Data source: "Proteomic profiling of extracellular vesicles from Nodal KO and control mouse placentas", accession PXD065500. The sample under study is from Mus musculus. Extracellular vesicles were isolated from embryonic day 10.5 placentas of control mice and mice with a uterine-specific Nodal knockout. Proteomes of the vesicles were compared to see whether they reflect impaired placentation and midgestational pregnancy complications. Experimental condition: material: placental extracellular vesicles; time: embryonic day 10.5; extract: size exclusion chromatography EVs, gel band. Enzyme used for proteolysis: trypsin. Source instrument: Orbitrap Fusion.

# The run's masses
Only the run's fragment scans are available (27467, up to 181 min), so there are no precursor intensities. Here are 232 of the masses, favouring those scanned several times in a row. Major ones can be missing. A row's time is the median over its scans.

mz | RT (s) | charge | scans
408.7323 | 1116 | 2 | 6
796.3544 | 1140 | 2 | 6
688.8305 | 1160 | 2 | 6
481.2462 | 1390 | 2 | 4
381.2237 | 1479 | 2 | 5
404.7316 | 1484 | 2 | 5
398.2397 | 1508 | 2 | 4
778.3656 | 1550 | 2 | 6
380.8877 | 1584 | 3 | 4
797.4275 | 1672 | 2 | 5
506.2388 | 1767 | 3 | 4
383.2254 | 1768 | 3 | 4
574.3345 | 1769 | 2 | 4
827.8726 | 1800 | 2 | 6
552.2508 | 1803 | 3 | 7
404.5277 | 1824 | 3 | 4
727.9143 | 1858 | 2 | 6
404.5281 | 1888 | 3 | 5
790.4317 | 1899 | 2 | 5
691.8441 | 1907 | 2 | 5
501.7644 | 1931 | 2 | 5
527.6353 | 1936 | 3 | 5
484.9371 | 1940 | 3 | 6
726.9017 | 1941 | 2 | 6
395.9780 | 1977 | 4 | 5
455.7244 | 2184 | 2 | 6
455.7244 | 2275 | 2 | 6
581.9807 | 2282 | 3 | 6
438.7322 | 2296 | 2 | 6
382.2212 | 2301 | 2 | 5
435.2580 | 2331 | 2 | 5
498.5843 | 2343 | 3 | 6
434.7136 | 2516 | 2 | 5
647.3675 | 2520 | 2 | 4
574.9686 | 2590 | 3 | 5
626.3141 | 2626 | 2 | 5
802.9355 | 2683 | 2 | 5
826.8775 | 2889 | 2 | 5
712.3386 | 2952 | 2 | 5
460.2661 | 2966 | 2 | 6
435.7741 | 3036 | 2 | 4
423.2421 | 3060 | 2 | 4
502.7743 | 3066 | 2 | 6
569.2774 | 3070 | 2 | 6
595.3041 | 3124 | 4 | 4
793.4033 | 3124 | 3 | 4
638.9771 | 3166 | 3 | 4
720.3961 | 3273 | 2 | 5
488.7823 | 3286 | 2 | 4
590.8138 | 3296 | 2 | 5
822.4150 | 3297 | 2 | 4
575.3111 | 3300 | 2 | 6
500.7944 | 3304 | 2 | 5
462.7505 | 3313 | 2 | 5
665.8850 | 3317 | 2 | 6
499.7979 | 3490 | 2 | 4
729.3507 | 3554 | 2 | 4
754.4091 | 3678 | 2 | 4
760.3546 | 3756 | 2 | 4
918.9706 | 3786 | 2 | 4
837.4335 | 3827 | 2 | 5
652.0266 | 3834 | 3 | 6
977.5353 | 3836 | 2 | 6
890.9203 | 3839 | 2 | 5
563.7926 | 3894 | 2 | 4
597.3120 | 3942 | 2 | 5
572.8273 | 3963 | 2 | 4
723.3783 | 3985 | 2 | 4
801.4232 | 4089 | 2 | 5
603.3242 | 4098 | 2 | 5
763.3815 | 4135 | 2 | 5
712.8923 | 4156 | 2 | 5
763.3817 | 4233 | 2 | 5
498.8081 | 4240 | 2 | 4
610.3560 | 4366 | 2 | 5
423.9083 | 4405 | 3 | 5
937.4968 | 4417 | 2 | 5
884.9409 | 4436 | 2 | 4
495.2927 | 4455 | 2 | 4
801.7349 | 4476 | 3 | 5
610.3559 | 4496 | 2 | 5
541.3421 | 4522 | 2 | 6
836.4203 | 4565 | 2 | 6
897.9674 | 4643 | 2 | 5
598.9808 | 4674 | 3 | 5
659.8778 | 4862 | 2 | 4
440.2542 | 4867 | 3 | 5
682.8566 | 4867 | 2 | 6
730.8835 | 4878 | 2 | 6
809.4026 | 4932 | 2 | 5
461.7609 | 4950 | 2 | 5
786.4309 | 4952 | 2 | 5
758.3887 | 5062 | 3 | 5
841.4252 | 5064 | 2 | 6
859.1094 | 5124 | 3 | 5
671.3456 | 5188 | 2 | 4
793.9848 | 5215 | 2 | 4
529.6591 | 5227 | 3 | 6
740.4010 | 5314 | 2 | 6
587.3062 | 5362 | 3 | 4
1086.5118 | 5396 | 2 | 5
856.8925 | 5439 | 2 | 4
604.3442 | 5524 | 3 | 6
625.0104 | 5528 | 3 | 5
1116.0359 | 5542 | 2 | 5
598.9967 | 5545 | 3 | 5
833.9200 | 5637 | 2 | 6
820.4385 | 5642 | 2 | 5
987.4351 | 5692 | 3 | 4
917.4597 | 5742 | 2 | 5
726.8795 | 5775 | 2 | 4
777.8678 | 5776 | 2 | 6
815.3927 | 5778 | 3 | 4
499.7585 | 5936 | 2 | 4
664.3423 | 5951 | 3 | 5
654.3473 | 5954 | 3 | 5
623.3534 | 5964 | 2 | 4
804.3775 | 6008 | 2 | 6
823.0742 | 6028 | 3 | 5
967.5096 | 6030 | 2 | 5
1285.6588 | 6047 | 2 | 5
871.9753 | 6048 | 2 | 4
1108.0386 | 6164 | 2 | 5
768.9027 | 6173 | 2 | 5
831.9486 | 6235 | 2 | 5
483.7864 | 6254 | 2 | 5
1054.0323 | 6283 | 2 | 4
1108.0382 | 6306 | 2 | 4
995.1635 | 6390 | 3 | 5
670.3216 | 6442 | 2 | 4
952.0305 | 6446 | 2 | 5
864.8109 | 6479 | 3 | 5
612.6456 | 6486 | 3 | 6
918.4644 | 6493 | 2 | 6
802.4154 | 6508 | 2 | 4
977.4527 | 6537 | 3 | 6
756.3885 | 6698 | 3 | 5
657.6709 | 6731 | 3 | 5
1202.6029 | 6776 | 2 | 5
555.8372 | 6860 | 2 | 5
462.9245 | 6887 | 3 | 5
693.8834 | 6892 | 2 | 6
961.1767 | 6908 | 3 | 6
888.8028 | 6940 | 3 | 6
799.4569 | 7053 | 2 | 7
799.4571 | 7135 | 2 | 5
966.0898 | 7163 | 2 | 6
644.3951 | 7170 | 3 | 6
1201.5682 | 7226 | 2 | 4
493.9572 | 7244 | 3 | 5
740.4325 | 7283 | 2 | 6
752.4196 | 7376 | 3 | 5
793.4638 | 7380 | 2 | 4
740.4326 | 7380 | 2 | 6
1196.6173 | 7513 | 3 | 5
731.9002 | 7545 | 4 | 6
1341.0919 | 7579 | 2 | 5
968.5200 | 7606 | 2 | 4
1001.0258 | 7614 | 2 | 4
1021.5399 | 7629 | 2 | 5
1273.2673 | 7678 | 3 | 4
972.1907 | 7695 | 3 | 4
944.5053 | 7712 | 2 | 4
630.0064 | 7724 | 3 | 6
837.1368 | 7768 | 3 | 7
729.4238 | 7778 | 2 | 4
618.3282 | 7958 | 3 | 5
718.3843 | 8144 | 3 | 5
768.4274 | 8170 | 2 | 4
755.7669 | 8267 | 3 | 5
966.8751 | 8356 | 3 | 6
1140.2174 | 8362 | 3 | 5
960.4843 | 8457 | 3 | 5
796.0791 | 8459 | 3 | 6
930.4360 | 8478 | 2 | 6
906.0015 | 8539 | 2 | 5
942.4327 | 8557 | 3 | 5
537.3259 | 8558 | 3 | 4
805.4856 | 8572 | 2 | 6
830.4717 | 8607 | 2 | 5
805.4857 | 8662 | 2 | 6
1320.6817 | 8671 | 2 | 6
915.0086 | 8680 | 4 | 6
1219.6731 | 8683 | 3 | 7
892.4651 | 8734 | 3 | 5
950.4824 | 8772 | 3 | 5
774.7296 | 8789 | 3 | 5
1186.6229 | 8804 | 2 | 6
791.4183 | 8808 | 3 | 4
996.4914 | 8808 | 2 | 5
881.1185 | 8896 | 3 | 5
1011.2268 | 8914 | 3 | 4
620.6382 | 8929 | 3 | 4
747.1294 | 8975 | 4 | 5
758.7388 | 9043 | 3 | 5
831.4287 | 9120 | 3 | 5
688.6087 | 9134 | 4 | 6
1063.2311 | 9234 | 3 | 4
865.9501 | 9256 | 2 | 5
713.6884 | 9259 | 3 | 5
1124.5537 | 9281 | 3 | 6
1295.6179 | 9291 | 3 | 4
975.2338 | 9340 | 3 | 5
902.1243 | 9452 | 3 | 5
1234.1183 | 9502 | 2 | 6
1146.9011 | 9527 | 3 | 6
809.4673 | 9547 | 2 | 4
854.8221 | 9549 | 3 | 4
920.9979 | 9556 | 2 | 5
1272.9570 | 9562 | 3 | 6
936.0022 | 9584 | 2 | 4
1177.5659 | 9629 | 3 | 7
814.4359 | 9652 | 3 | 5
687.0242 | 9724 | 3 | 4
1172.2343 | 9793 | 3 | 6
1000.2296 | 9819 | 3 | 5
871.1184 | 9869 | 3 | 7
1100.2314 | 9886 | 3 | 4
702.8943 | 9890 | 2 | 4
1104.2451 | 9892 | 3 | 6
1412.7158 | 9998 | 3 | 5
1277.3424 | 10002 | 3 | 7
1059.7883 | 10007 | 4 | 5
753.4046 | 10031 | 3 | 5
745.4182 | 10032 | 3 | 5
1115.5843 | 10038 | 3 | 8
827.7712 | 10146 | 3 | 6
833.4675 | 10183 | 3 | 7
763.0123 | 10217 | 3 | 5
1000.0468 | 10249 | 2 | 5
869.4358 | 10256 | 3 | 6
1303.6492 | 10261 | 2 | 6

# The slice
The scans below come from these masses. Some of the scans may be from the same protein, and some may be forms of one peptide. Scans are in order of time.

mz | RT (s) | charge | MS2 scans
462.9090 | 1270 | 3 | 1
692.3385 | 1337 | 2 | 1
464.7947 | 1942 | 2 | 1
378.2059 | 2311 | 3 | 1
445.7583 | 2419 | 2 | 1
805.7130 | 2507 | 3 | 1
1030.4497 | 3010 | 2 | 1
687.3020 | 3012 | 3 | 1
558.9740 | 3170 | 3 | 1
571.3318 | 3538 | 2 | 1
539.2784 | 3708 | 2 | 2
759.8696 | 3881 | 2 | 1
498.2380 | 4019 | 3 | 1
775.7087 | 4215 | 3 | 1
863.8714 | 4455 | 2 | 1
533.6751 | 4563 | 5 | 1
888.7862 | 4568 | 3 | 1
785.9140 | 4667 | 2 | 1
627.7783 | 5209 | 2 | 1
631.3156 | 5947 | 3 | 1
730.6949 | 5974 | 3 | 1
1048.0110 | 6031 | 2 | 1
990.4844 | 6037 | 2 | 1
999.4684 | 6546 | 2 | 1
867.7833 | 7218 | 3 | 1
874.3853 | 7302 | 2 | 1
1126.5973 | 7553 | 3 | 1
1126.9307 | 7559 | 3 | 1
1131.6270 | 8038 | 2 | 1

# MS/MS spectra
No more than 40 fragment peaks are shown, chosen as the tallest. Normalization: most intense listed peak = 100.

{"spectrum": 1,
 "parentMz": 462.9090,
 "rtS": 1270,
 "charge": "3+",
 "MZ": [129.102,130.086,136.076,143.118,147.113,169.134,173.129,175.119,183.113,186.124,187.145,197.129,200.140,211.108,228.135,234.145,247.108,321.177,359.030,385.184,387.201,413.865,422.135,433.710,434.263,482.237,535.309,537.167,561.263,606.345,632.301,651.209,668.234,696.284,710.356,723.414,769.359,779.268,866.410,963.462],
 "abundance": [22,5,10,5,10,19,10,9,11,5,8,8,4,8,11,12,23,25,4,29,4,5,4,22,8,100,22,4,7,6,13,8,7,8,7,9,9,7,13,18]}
First choice: INPVPPHAAEGER (99%)
Protein: Pregnancy-specific glycoprotein 22 (Psg22, Q810J1)
Fragment assignments: 175.12 = y1, 561.26 = y5, 632.30 = y6, 769.36 = y7, 385.18 = y7²⁺, 866.41 = y8, 433.71 = y8²⁺, 963.46 = y9, 482.24 = y9²⁺, 387.20 = y11³⁺, 228.14 = b2, 211.11 = b2-NH3, 200.14 = a2, 169.13 = PV-CO internal, 197.13 = PV internal

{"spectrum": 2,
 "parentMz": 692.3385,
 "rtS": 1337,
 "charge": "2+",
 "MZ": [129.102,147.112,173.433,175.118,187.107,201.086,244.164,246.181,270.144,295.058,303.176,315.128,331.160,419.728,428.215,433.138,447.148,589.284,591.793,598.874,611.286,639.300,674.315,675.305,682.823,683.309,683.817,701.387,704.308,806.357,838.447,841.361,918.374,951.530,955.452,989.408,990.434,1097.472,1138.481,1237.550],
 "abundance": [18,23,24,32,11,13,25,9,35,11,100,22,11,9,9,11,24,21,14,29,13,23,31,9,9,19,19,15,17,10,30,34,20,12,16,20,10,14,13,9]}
First choice: AC[+58.0055]AELHQNVNVK (90%)
Protein: Vacuolar protein sorting-associated protein 35 (Vps35, Q9EQH3)
Fragment assignments: 147.11 = y1, 246.18 = y2, 701.39 = y6, 838.45 = y7, 419.73 = y7²⁺, 951.53 = y8, 433.14 = b4, 1138.48 = b10, 1237.55 = b11, 129.10 = y1-H2O, 683.82 = precursor-NH3²⁺

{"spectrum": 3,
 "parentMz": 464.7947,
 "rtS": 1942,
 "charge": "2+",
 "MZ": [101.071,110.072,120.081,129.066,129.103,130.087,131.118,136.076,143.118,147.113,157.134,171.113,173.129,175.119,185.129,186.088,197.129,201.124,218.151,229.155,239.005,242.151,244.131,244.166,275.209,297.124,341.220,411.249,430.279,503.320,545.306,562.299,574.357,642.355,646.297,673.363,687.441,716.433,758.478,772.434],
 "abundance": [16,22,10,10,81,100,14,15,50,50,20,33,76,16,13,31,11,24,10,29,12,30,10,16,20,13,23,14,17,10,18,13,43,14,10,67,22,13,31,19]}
First choice: GLAIALDKK (99%)
Protein: Glutathione hydrolase 1 proenzyme (Ggt1, Q60928)
Fragment assignments: 147.11 = y1, 275.21 = y2, 503.32 = y4, 574.36 = y5, 687.44 = y6, 758.48 = y7, 171.11 = b2, 242.15 = b3, 129.10 = y1-H2O, 130.09 = y1-NH3, 143.12 = a2

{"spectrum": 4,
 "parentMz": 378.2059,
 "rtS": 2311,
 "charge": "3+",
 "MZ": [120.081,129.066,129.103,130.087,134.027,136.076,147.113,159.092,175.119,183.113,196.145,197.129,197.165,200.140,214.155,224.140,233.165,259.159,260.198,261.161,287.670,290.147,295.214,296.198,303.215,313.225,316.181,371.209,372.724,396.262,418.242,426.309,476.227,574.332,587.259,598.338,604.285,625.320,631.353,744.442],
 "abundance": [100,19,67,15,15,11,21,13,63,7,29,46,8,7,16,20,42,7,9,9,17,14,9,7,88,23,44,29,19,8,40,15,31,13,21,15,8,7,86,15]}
First choice: GALM[Oxidation]LENLQK (90%)
Protein: Apoptotic chromatin condensation inducer in the nucleus (Acin1, Q9JIX8)
Fragment assignments: 147.11 = y1, 631.35 = y5, 316.18 = y5²⁺, 744.44 = y6, 372.72 = y6²⁺, 129.07 = b2, 129.10 = y1-H2O, 130.09 = y1-NH3, 224.14 = b3-H2O, 214.16 = a3

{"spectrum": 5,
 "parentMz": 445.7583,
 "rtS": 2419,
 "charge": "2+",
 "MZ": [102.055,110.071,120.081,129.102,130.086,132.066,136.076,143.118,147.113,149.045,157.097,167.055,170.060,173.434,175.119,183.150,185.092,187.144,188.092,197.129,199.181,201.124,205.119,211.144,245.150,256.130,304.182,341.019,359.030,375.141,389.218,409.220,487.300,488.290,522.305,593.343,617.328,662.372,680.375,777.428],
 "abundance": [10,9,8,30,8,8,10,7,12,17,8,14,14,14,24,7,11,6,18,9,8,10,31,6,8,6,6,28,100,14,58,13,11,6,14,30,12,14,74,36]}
First choice: IPSALYAR (99%)
Protein: Polyunsaturated fatty acid lipoxygenase ALOX12 (Alox12, P39655)
Fragment assignments: 175.12 = y1, 409.22 = y3, 522.31 = y4, 593.34 = y5, 680.38 = y6, 777.43 = y7, 389.22 = y7²⁺, 211.14 = b2, 183.15 = a2, 256.13 = PSA internal, 136.08 = imm Y

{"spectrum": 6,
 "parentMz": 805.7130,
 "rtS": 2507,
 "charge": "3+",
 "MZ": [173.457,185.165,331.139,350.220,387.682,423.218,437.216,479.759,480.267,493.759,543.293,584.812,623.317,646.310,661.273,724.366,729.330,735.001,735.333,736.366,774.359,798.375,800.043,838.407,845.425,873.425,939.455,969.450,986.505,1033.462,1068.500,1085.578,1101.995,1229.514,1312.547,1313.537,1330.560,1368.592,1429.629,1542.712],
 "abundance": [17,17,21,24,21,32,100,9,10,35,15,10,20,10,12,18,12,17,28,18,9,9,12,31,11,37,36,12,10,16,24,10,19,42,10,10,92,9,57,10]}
First choice: VLHEAEGHIVTC[+58.0055]ETNTGEVYR (90%)
Protein: Small nuclear ribonucleoprotein Sm D3 (Snrpd3, P62320)
Fragment assignments: 623.32 = y5, 724.37 = y6, 838.41 = y7, 939.46 = y8, 1068.50 = y9, 1229.51 = y10, 1330.56 = y11, 1429.63 = y12, 1542.71 = y13, 1033.46 = y18²⁺, 1102.00 = y19²⁺, 735.00 = y19³⁺, 350.22 = b3, 736.37 = b7, 873.43 = b8, 437.22 = b8²⁺, 986.51 = b9, 493.76 = b9²⁺, 1085.58 = b10, 543.29 = b10²⁺, 1312.55 = y11-H2O, 1313.54 = y11-NH3, 584.81 = b11-H2O²⁺, 185.17 = a2, 845.43 = a8, 800.04 = precursor-NH3³⁺, 735.33 = y19³⁺ 13C

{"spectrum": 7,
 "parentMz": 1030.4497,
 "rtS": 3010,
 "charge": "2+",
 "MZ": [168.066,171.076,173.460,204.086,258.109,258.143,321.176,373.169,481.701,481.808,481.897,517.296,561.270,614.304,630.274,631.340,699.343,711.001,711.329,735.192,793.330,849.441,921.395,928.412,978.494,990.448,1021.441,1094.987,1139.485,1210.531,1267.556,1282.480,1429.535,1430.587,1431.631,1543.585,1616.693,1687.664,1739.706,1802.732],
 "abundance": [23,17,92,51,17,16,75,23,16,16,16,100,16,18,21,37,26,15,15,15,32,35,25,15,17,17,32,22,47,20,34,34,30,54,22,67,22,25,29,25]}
First choice: KEDAGEYQC[+58.0055]EAFNPVSSK (90%)
Protein: Pregnancy-specific glycoprotein 22 (Psg22, Q810J1)
Fragment assignments: 321.18 = y3, 517.30 = y5, 631.34 = y6, 849.44 = y8, 978.49 = y9, 1139.49 = y10, 1267.56 = y11, 1430.59 = y12, 1616.69 = y14, 1802.73 = y16, 258.14 = b2, 373.17 = b3, 630.27 = b6, 793.33 = b7, 921.40 = b8, 1282.48 = b11, 1429.54 = b12, 1543.59 = b13, 1739.71 = b15, 614.30 = y6-NH3, 1021.44 = precursor-H2O²⁺, 258.11 = AGE internal

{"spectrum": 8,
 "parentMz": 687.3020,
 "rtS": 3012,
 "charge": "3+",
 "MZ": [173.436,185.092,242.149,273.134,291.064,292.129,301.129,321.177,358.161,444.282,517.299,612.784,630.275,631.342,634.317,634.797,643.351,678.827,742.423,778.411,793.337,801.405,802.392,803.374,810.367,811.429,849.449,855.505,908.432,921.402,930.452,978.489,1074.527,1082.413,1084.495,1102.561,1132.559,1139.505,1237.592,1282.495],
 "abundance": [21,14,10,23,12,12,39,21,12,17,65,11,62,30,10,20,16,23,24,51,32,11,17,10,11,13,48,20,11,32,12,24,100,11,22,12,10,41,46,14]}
Same neutral mass as scan 7, at another charge and at about the same time. Shared peaks include that scan's b8, b11, y3, y5, y6, y8, y9 and y10.
First choice: KEDAGEYQC[+58.0055]EAFNPVSSK (90%)
Protein: Pregnancy-specific glycoprotein 22 (Psg22, Q810J1)
Fragment assignments: 321.18 = y3, 517.30 = y5, 631.34 = y6, 778.41 = y7, 849.45 = y8, 978.49 = y9, 1139.51 = y10, 630.28 = b6, 793.34 = b7, 921.40 = b8, 1082.41 = b9, 1282.50 = b11, 291.06 = C[+58.0055]E internal, 292.13 = YQ internal

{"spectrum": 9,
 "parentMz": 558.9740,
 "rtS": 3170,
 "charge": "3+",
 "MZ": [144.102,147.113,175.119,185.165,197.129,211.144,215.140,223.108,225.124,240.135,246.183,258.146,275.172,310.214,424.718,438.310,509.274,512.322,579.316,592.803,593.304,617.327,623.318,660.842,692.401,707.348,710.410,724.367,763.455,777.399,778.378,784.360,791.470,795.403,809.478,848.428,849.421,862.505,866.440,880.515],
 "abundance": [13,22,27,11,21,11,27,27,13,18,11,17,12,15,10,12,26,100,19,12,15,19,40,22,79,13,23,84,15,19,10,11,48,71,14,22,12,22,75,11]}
First choice: ELEKPLVAATNSFQK (99%)
Protein: Exocyst complex component 3-like protein 4 (Exoc3l4, Q6DIA2)
Fragment assignments: 147.11 = y1, 275.17 = y2, 509.27 = y4, 623.32 = y5, 724.37 = y6, 795.40 = y7, 866.44 = y8, 710.41 = b6, 809.48 = b7, 880.52 = b8, 258.15 = y2-NH3, 777.40 = y7-H2O, 778.38 = y7-NH3, 848.43 = y8-H2O, 849.42 = y8-NH3, 424.72 = y8-H2O²⁺, 225.12 = b2-H2O, 579.32 = b5-H2O, 692.40 = b6-H2O, 791.47 = b7-H2O, 862.51 = b8-H2O, 215.14 = a2, 211.14 = PL internal, 310.21 = PLV internal, 438.31 = KPLV internal

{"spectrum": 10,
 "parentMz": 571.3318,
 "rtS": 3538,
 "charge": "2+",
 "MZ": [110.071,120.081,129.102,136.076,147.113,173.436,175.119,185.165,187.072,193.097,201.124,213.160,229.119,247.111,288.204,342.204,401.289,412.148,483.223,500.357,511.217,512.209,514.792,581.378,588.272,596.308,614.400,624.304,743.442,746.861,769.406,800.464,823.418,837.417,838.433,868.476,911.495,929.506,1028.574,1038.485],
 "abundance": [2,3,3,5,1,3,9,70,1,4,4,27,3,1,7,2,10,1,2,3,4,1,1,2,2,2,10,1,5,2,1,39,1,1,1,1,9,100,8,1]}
First choice: LVEGENVLLR (99%)
Protein: Pregnancy-specific glycoprotein 22 (Psg22, Q810J1)
Fragment assignments: 175.12 = y1, 288.20 = y2, 401.29 = y3, 500.36 = y4, 614.40 = y5, 743.44 = y6, 800.46 = y7, 929.51 = y8, 1028.57 = y9, 514.79 = y9²⁺, 213.16 = b2, 342.20 = b3, 911.50 = y8-H2O, 624.30 = b6-H2O, 185.17 = a2, 187.07 = EG internal, 201.12 = VE-CO internal, 229.12 = VE internal

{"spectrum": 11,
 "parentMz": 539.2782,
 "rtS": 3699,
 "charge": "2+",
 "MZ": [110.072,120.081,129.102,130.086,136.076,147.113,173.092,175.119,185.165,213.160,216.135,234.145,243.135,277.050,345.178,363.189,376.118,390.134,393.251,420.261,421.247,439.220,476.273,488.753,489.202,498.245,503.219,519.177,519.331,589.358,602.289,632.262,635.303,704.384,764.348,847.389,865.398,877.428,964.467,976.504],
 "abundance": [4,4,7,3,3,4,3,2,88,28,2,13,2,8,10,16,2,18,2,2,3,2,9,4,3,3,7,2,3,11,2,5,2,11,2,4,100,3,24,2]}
First choice: IVC[+58.0055]DLIESK (90%)
Protein: Unconventional myosin-Ie (Myo1e, E9Q634)
Fragment assignments: 147.11 = y1, 234.15 = y2, 363.19 = y3, 476.27 = y4, 589.36 = y5, 704.38 = y6, 865.40 = y7, 964.47 = y8, 213.16 = b2, 489.20 = b4, 602.29 = b5, 129.10 = y1-H2O, 130.09 = y1-NH3, 216.14 = y2-H2O, 345.18 = y3-H2O, 847.39 = y7-H2O, 185.17 = a2, 243.14 = IE internal, 277.05 = C[+58.0055]D internal, 376.12 = VC[+58.0055]D internal, 390.13 = C[+58.0055]DL internal, 503.22 = C[+58.0055]DLI internal

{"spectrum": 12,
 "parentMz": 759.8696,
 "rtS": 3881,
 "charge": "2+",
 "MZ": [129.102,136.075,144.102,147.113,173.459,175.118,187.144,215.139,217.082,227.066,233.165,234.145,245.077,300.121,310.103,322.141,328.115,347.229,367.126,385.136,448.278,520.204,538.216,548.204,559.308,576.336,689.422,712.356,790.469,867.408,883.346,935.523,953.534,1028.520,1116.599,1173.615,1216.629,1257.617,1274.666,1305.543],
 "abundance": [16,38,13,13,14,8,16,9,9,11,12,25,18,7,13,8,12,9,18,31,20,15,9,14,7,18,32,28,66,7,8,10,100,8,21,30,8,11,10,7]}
First choice: EDTGYYTLQTISK (99%)
Protein: Pregnancy-specific glycoprotein 22 (Psg22, Q810J1)
Fragment assignments: 147.11 = y1, 234.15 = y2, 347.23 = y3, 448.28 = y4, 576.34 = y5, 689.42 = y6, 790.47 = y7, 953.53 = y8, 1116.60 = y9, 1173.62 = y10, 1274.67 = y11, 245.08 = b2, 129.10 = y1-H2O, 559.31 = y5-NH3, 935.52 = y8-H2O, 227.07 = b2-H2O, 328.12 = b3-H2O, 385.14 = b4-H2O, 548.20 = b5-H2O, 217.08 = a2, 187.14 = TL-CO internal, 215.14 = TL internal, 322.14 = TGY internal, 136.08 = imm Y

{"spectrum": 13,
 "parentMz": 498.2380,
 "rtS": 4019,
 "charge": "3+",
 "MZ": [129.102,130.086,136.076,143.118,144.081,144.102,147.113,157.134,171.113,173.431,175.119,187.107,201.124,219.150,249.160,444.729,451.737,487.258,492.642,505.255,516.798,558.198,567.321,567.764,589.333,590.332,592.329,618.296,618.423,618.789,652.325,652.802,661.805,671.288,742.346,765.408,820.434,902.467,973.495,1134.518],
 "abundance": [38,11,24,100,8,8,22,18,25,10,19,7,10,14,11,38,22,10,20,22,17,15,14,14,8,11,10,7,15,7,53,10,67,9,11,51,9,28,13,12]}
First choice: AVSTC[+58.0055]AHLFWSGR (90%)
Protein: Vacuolar protein sorting-associated protein 35 (Vps35, Q9EQH3)
Fragment assignments: 175.12 = y1, 505.26 = y4, 652.33 = y5, 765.41 = y6, 902.47 = y7, 451.74 = y7²⁺, 973.50 = y8, 487.26 = y8²⁺, 1134.52 = y9, 567.76 = y9²⁺, 618.30 = y10²⁺, 661.81 = y11²⁺, 171.11 = b2, 652.80 = y11-H2O²⁺, 143.12 = a2, 187.11 = VS internal, 618.79 = y10²⁺ 13C

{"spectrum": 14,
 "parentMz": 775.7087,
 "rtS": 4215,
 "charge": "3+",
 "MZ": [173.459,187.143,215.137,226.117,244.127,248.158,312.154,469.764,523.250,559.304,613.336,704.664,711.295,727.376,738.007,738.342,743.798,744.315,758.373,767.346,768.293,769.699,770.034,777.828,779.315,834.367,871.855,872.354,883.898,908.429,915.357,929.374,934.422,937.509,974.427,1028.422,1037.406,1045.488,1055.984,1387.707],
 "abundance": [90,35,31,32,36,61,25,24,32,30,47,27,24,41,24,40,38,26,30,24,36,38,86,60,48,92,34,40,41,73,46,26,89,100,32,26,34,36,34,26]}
First choice: LTDKTVIGC[+58.0055]SGFHGDC[+58.0055]LTLTK (90%)
Protein: Proteasome subunit beta type-1 (Psmb1, O09061)
Fragment assignments: 248.16 = y2, 908.43 = y8, 1045.49 = y9, 523.25 = y9²⁺, 777.83 = y14²⁺, 834.37 = y15²⁺, 883.90 = y16²⁺, 934.42 = y17²⁺, 1055.98 = y19²⁺, 738.01 = y20³⁺, 215.14 = b2, 559.30 = b5, 312.15 = b3-H2O, 974.43 = b18-NH3²⁺, 187.14 = a2, 769.70 = precursor-H2O³⁺, 770.03 = precursor-NH3³⁺, 244.13 = DK internal, 738.34 = y20³⁺ 13C

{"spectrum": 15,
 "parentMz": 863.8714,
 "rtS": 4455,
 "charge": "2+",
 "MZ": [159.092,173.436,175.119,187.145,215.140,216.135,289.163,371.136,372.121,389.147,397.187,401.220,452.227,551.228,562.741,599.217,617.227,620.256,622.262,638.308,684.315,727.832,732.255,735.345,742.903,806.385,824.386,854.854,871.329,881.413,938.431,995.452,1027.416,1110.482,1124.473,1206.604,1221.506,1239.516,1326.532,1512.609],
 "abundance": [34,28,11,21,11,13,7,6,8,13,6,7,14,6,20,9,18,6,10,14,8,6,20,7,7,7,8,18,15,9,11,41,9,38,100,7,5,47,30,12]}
First choice: TLWSDPGVQEC[+58.0055]YDR (90%)
Protein: Guanine nucleotide-binding protein subunit alpha-11 (Gna11, P21278)
Fragment assignments: 175.12 = y1, 871.33 = y6, 1027.42 = y8, 1124.47 = y9, 562.74 = y9²⁺, 1239.52 = y10, 620.26 = y10²⁺, 1326.53 = y11, 1512.61 = y12, 215.14 = b2, 401.22 = b3, 1221.51 = y10-H2O, 187.15 = a2, 371.14 = WSD-H2O internal, 389.15 = WSD internal, 159.09 = imm W

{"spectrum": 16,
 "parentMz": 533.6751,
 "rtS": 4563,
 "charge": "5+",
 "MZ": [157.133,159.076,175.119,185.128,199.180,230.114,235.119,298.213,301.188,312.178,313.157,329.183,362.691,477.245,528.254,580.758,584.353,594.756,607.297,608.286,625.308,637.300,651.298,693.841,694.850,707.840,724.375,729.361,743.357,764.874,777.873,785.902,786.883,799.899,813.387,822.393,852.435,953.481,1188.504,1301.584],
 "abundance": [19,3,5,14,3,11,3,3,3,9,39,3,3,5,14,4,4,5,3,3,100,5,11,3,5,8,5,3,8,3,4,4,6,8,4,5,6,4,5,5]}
First choice: ALIPHC[+58.0055]SEGKDLYILTGAVPSEHR (90%)
Protein: Endonuclease domain-containing 1 protein (Endod1, Q8C522)
Fragment assignments: 175.12 = y1, 312.18 = y2, 528.25 = y4, 625.31 = y5, 313.16 = y5²⁺, 724.38 = y6, 362.69 = y6²⁺, 852.44 = y8, 953.48 = y9, 477.25 = y9²⁺, 185.13 = b2, 298.21 = b3, 743.36 = b13²⁺, 799.90 = b14²⁺, 607.30 = y5-H2O, 608.29 = y5-NH3, 157.13 = a2, 159.08 = TG internal, 230.11 = TGA internal, 235.12 = PH internal, 329.18 = TGAV internal

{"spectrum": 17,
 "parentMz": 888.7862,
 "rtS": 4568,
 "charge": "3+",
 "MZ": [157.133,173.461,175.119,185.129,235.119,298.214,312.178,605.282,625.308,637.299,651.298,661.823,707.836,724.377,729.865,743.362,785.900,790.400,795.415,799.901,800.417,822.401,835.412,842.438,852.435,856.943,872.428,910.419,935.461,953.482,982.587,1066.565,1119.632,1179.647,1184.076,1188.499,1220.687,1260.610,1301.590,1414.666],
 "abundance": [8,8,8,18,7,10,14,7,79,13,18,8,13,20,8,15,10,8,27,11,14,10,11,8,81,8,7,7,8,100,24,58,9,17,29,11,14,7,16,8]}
The same neutral mass as scan 16, at another charge and at about the same time. Recurring here: scan 16's b13²⁺, b14²⁺, y1, y2, y5, y6, y8 and y9.
First choice: ALIPHC[+58.0055]SEGKDLYILTGAVPSEHR (90%)
Protein: Endonuclease domain-containing 1 protein (Endod1, Q8C522)
Fragment assignments: 175.12 = y1, 312.18 = y2, 625.31 = y5, 724.38 = y6, 795.42 = y7, 852.44 = y8, 953.48 = y9, 1066.57 = y10, 1179.65 = y11, 1184.08 = y21²⁺, 185.13 = b2, 298.21 = b3, 605.28 = b11²⁺, 661.82 = b12²⁺, 743.36 = b13²⁺, 799.90 = b14²⁺, 935.46 = b17²⁺, 835.41 = y8-NH3, 157.13 = a2, 235.12 = PH internal, 800.42 = b14²⁺ 13C

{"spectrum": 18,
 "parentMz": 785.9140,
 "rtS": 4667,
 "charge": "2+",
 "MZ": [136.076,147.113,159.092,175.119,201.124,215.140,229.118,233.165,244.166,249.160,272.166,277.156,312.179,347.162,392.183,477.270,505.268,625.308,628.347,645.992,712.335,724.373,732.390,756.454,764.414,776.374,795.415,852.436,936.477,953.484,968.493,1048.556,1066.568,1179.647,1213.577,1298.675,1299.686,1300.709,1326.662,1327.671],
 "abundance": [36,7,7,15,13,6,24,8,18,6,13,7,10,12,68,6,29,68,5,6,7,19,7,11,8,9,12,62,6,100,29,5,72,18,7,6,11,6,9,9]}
Compared with scan 17, this peptide measures about 1093.52 Da lighter. Shared peaks include that scan's y2, y5, y6, y7, y8, y9, y10 and y11.
First choice: DLYILTGAVPSEHR (99%)
Protein: Endonuclease domain-containing 1 protein (Endod1, Q8C522)
Fragment assignments: 175.12 = y1, 312.18 = y2, 625.31 = y5, 724.37 = y6, 795.42 = y7, 852.44 = y8, 953.48 = y9, 1066.57 = y10, 1179.65 = y11, 229.12 = b2, 392.18 = b3, 505.27 = b4, 1048.56 = y10-H2O, 201.12 = a2, 477.27 = a4, 215.14 = LT internal, 249.16 = LY-CO internal, 272.17 = LTG internal, 277.16 = LY internal, 136.08 = imm Y

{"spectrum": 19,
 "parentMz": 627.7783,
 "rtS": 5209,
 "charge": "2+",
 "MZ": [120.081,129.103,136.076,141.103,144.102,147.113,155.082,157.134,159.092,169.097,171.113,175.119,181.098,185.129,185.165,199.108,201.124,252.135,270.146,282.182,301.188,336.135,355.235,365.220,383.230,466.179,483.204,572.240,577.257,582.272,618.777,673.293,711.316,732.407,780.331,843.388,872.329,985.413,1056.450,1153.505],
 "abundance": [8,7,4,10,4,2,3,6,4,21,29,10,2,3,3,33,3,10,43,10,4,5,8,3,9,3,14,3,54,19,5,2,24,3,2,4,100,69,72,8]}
First choice: TPALC[+58.0055]EVFC[+58.0055]R (90%)
Protein: Glutathione hydrolase 1 proenzyme (Ggt1, Q60928)
Fragment assignments: 175.12 = y1, 336.14 = y2, 483.20 = y3, 582.27 = y4, 711.32 = y5, 872.33 = y6, 985.41 = y7, 1056.45 = y8, 1153.51 = y9, 577.26 = y9²⁺, 199.11 = b2, 270.15 = b3, 383.23 = b4, 673.29 = b6, 466.18 = y3-NH3, 181.10 = b2-H2O, 252.14 = b3-H2O, 365.22 = b4-H2O, 171.11 = a2, 355.24 = a4, 618.78 = precursor-H2O²⁺, 141.10 = PA-CO internal, 157.13 = AL-CO internal, 169.10 = PA internal, 185.13 = AL internal, 282.18 = PAL internal, 572.24 = PALC[+58.0055]E internal, 120.08 = imm F

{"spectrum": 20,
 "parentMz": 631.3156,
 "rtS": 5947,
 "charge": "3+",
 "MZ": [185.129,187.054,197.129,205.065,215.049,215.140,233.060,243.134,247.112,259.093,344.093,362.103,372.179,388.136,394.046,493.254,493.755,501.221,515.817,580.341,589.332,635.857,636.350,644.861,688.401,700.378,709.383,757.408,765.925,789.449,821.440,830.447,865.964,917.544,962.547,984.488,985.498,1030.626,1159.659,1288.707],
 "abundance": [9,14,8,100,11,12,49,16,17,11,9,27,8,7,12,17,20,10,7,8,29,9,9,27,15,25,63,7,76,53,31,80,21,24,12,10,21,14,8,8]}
First choice: C[+58.0055]AELEEELKTVTNNLK (90%)
Protein: Tropomyosin alpha-1 chain (Tpm1, P58771)
Fragment assignments: 589.33 = y5, 688.40 = y6, 789.45 = y7, 917.54 = y8, 1030.63 = y9, 515.82 = y9²⁺, 580.34 = y10²⁺, 1288.71 = y11, 644.86 = y11²⁺, 709.38 = y12²⁺, 765.93 = y13²⁺, 830.45 = y14²⁺, 865.96 = y15²⁺, 233.06 = b2, 362.10 = b3, 635.86 = y11-H2O²⁺, 636.35 = y11-NH3²⁺, 700.38 = y12-H2O²⁺, 757.41 = y13-NH3²⁺, 821.44 = y14-H2O²⁺, 215.05 = b2-H2O, 344.09 = b3-H2O, 205.07 = a2, 215.14 = EL-CO internal, 243.13 = EL internal, 259.09 = EE internal, 372.18 = ELE internal, 388.14 = EEE internal, 501.22 = ELEE internal

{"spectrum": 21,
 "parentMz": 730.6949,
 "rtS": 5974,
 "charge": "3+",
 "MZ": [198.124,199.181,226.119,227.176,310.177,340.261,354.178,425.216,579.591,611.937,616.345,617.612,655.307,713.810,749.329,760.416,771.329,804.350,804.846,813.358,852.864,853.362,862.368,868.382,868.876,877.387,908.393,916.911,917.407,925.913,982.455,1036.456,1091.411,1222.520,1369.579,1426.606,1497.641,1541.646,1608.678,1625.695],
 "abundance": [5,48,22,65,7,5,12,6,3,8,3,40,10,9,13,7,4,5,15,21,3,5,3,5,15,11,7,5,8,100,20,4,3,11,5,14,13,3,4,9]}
First choice: LLLPQQAGFGEC[+58.0055]DRFFYK (90%)
Protein: Endonuclease domain-containing 1 protein (Endod1, Q8C522)
Fragment assignments: 310.18 = y2, 760.42 = y5, 1036.46 = y7, 1222.52 = y9, 1369.58 = y10, 1426.61 = y11, 713.81 = y11²⁺, 1497.64 = y12, 749.33 = y12²⁺, 1625.70 = y13, 813.36 = y13²⁺, 877.39 = y14²⁺, 925.91 = y15²⁺, 617.61 = y15³⁺, 982.46 = y16²⁺, 655.31 = y16³⁺, 227.18 = b2, 340.26 = b3, 1608.68 = y13-NH3, 804.35 = y13-H2O²⁺, 804.85 = y13-NH3²⁺, 868.38 = y14-H2O²⁺, 868.88 = y14-NH3²⁺, 916.91 = y15-H2O²⁺, 917.41 = y15-NH3²⁺, 199.18 = a2, 198.12 = PQ-CO internal, 226.12 = PQ internal, 354.18 = PQQ internal, 425.22 = PQQA internal

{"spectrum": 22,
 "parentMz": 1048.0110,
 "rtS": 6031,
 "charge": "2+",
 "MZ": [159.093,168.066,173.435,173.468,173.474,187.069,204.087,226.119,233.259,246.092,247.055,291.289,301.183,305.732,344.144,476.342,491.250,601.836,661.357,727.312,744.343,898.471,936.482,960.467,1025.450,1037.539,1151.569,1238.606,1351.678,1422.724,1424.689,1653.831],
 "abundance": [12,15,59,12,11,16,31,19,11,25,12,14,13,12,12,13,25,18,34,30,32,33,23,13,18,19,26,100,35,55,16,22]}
First choice: MNLDAQAISNTFQGLGSEAK (90%)
Protein: Exocyst complex component 3-like protein 4 (Exoc3l4, Q6DIA2)
Fragment assignments: 491.25 = y5, 661.36 = y7, 936.48 = y9, 1037.54 = y10, 1151.57 = y11, 1238.61 = y12, 1351.68 = y13, 1422.72 = y14, 246.09 = b2, 744.34 = b7, 727.31 = b7-NH3, 187.07 = DA internal

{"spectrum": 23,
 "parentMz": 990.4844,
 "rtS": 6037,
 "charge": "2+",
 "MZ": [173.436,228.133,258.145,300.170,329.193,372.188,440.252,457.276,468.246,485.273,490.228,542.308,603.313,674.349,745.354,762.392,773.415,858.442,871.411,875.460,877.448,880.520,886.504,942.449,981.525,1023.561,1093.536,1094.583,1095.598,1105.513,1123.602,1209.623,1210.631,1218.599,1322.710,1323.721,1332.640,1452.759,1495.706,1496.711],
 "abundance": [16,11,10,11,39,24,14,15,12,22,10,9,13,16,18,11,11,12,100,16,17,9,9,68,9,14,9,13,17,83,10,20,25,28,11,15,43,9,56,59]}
First choice: SGLNIYNLYAPC[+58.0055]AGGVPGR (90%)
Protein: Lysosomal protective protein (Ctsa, P16675)
Fragment assignments: 329.19 = y3, 542.31 = y6, 871.41 = y9, 942.45 = y10, 1105.51 = y11, 1218.60 = y12, 1332.64 = y13, 258.15 = b3, 372.19 = b4, 485.27 = b5, 762.39 = b7, 875.46 = b8, 1495.71 = b14, 468.25 = b5-NH3, 745.35 = b7-NH3, 858.44 = b8-NH3, 457.28 = a5, 228.13 = LN internal, 1496.71 = b14 13C
Looks chimeric with: ILTEAEIDAHLVALAERD, charge 2, m/z 990.02; its peaks: 490.23 = y4, 603.31 = y5, 674.35 = y6, 773.42 = y7, 886.50 = y8, 1023.56 = y9, 1094.58 = y10, 1209.62 = y11, 1322.71 = y12

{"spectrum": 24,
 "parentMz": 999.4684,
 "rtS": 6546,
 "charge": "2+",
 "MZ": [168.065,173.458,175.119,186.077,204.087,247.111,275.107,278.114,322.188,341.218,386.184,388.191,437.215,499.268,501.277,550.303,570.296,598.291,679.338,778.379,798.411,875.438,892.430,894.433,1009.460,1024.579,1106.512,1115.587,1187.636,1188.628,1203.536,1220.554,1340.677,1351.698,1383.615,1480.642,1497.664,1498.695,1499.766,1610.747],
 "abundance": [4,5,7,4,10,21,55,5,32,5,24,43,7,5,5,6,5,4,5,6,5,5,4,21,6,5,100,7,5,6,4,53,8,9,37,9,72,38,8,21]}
First choice: C[+58.0055]LLINYNPDSQELDFR (90%)
Protein: Suppressor of SWI4 1 homolog (Ppan, Q91YU8)
Fragment assignments: 175.12 = y1, 322.19 = y2, 437.22 = y3, 550.30 = y4, 679.34 = y5, 894.43 = y7, 1009.46 = y8, 1106.51 = y9, 1220.55 = y10, 1383.62 = y11, 1497.66 = y12, 1610.75 = y13, 275.11 = b2, 388.19 = b3, 501.28 = b4, 778.38 = b6, 892.43 = b7, 1203.54 = y10-NH3, 1480.64 = y12-NH3, 598.29 = b5-NH3, 247.11 = a2, 278.11 = NY internal, 341.22 = LIN internal

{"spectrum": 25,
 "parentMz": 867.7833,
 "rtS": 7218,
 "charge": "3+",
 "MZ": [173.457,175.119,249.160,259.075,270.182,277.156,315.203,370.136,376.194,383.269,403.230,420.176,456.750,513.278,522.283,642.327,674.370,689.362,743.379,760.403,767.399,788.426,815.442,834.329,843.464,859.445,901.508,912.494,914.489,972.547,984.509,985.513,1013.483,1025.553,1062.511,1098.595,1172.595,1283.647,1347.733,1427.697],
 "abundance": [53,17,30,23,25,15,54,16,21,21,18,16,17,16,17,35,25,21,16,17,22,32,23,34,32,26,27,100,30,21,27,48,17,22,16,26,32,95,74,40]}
First choice: LYQGNLAVTTLGSPC[+58.0055]LPWNSLPAK (90%)
Protein: Prothrombin (F2, P19221)
Fragment assignments: 315.20 = y3, 815.44 = y7, 912.49 = y8, 456.75 = y8²⁺, 1283.65 = y11, 642.33 = y11²⁺, 1427.70 = y13, 277.16 = b2, 689.36 = b6, 760.40 = b7, 743.38 = b7-NH3, 249.16 = a2, 259.08 = PC[+58.0055] internal

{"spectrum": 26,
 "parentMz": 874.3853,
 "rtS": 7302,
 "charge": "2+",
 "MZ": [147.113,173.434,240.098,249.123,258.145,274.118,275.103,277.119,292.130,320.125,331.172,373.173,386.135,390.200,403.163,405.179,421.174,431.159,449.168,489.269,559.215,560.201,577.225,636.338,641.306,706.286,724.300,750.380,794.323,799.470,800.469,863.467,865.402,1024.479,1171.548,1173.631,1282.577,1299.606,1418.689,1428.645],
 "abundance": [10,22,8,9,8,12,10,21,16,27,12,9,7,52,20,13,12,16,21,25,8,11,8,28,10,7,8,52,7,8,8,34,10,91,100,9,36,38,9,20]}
First choice: N[+0.9840]GFEQFC[+58.0055]INFVNEK (90%)
Protein: Unconventional myosin-Ie (Myo1e, E9Q634) (or a close relative)
Fragment assignments: 147.11 = y1, 390.20 = y3, 489.27 = y4, 636.34 = y5, 750.38 = y6, 863.47 = y7, 1024.48 = y8, 1171.55 = y9, 1299.61 = y10, 1428.65 = y11, 320.13 = b3, 449.17 = b4, 577.23 = b5, 724.30 = b6, 258.15 = y2-H2O, 373.17 = y3-NH3, 1282.58 = y10-NH3, 641.31 = y10-H2O²⁺, 431.16 = b4-H2O, 559.22 = b5-H2O, 560.20 = b5-NH3, 706.29 = b6-H2O, 292.13 = a3, 421.17 = a4, 249.12 = FE-CO internal, 275.10 = C[+58.0055]I internal, 277.12 = FE internal, 405.18 = FEQ internal

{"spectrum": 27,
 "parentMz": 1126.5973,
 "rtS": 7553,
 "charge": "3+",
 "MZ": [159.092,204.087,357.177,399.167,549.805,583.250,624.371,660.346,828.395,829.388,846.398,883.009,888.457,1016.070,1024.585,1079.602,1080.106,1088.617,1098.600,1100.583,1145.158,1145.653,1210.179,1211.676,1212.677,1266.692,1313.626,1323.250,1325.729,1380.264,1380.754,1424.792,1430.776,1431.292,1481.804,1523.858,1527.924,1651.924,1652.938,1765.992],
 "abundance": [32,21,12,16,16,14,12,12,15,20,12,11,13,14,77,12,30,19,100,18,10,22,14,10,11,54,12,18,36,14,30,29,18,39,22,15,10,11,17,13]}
First choice: ETWTTNINEIQPSVLQVVNLPIVERPVC[+58.0055]K (90%)
Protein: Prothrombin (F2, P19221)
Fragment assignments: 660.35 = y5, 888.46 = y7, 1098.60 = y9, 549.81 = y9²⁺, 1211.68 = y10, 1325.73 = y11, 1424.79 = y12, 1523.86 = y13, 1651.92 = y14, 883.01 = y15²⁺, 1024.59 = y18²⁺, 1088.62 = y19²⁺, 1145.16 = y20²⁺, 1266.69 = y22²⁺, 1323.25 = y23²⁺, 1380.26 = y24²⁺, 1430.78 = y25²⁺, 846.40 = b7, 1016.07 = y18-NH3²⁺, 1079.60 = y19-H2O²⁺, 1080.11 = y19-NH3²⁺, 399.17 = b3-H2O, 828.40 = b7-H2O, 829.39 = b7-NH3, 1313.63 = b11-NH3, 357.18 = INE internal, 624.37 = PSVLQV internal, 159.09 = imm W, 1145.65 = y20²⁺ 13C, 1212.68 = y10 13C, 1380.75 = y24²⁺ 13C, 1431.29 = y25²⁺ 13C, 1652.94 = y14 13C

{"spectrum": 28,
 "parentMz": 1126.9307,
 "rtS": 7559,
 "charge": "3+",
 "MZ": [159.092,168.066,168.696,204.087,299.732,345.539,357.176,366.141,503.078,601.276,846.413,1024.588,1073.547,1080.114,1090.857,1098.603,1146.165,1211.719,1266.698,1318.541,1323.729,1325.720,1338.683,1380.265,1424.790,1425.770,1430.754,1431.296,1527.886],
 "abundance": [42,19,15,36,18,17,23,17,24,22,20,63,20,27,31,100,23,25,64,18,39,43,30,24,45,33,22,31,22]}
First choice: ETWTTNINEIQPSVLQVVNLPIVERPVC[+58.0055]K picked at isotope +1 (90%)
Protein: Prothrombin (F2, P19221)
Fragment assignments: 1098.60 = y9, 1211.72 = y10, 1325.72 = y11, 1424.79 = y12, 1024.59 = y18²⁺, 1266.70 = y22²⁺, 1380.27 = y24²⁺, 1430.75 = y25²⁺, 846.41 = b7, 1080.11 = y19-NH3²⁺, 601.28 = b5-H2O, 357.18 = INE internal, 159.09 = imm W, 1425.77 = y12 13C

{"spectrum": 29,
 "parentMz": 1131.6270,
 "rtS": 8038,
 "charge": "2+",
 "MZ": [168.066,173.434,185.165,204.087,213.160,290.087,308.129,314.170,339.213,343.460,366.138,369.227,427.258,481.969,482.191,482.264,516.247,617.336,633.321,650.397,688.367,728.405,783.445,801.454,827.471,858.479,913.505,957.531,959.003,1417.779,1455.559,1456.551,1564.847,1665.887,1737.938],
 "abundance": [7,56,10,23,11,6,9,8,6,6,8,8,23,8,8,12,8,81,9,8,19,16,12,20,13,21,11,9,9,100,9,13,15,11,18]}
First choice: VLVDVATFPVYTVGAIPIVC[+58.0055]K (90%)
Protein: Endonuclease domain-containing 1 protein (Endod1, Q8C522)
Fragment assignments: 308.13 = y2, 617.34 = y5, 801.45 = y7, 858.48 = y8, 957.53 = y9, 1417.78 = y13, 1564.85 = y14, 1665.89 = y15, 213.16 = b2, 427.26 = b4, 827.47 = b8-H2O, 185.17 = a2, 314.17 = VDV internal

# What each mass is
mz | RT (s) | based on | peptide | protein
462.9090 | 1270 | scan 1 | INPVPPHAAEGER | Psg22
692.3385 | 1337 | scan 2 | AC[+58.0055]AELHQNVNVK | Vps35
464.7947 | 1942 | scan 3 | GLAIALDKK | Ggt1
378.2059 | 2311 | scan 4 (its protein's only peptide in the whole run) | GALM[Oxidation]LENLQK | Acin1 (rests on one peptide)
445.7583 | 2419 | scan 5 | IPSALYAR | Alox12
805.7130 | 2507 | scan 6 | VLHEAEGHIVTC[+58.0055]ETNTGEVYR | Snrpd3
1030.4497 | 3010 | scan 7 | KEDAGEYQC[+58.0055]EAFNPVSSK | Psg22
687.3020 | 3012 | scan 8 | KEDAGEYQC[+58.0055]EAFNPVSSK | Psg22
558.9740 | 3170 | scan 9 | ELEKPLVAATNSFQK | Exoc3l4
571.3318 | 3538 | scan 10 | LVEGENVLLR | Psg22
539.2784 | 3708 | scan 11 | IVC[+58.0055]DLIESK | Myo1e
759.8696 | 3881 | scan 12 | EDTGYYTLQTISK | Psg22
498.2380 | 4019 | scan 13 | AVSTC[+58.0055]AHLFWSGR | Vps35
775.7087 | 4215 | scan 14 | LTDKTVIGC[+58.0055]SGFHGDC[+58.0055]LTLTK | Psmb1
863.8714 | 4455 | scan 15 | TLWSDPGVQEC[+58.0055]YDR | Gna11
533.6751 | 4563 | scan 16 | ALIPHC[+58.0055]SEGKDLYILTGAVPSEHR | Endod1
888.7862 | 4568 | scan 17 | ALIPHC[+58.0055]SEGKDLYILTGAVPSEHR | Endod1
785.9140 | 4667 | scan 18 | DLYILTGAVPSEHR | Endod1
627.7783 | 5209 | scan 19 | TPALC[+58.0055]EVFC[+58.0055]R | Ggt1
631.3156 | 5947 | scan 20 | C[+58.0055]AELEEELKTVTNNLK | Tpm1
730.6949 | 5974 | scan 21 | LLLPQQAGFGEC[+58.0055]DRFFYK | Endod1
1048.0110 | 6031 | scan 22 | MNLDAQAISNTFQGLGSEAK | Exoc3l4
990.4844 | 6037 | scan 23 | SGLNIYNLYAPC[+58.0055]AGGVPGR | Ctsa
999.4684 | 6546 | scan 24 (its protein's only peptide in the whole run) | C[+58.0055]LLINYNPDSQELDFR | Ppan (rests on one peptide)
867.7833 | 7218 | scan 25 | LYQGNLAVTTLGSPC[+58.0055]LPWNSLPAK | F2
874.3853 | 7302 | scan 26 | N[+0.9840]GFEQFC[+58.0055]INFVNEK | Myo1e (or a close relative)
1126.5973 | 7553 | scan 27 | ETWTTNINEIQPSVLQVVNLPIVERPVC[+58.0055]K | F2
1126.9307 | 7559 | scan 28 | ETWTTNINEIQPSVLQVVNLPIVERPVC[+58.0055]K picked at isotope +1 | F2
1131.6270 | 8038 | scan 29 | VLVDVATFPVYTVGAIPIVC[+58.0055]K | Endod1

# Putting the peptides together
- Scans 1, 7, 8, 10 and 12: 4 peptides of Pregnancy-specific glycoprotein 22 (Psg22, Q810J1). These scans cover residues 45-54, 114-126, 278-290 and 446-463 of its 475 residues.
- Scans 2 and 13: 2 peptides of Vacuolar protein sorting-associated protein 35 (Vps35, Q9EQH3). These scans cover residues 285-296 and 669-681 of its 796 residues.
- Scans 3 and 19: 2 peptides of Glutathione hydrolase 1 proenzyme (Ggt1, Q60928). These scans cover residues 172-180 and 187-196 of its 568 residues.
- Scans 9 and 22: 2 peptides of Exocyst complex component 3-like protein 4 (Exoc3l4, Q6DIA2). These scans cover residues 504-518 and 606-625 of its 721 residues.
- Scans 11 and 26: 2 peptides of Unconventional myosin-Ie (Myo1e, E9Q634). These scans cover residues 398-411 and 445-453 of its 1107 residues. 1 of the peptides could also come from a close relative.
- Scans 16, 17, 18, 21 and 29: 4 peptides of Endonuclease domain-containing 1 protein (Endod1, Q8C522). These scans cover residues 23-40, 185-208 and 434-454 of its 501 residues.
- Scans 25, 27 and 28: 2 peptides of Prothrombin (F2, P19221). These scans cover residues 222-245 and 506-534 of its 618 residues.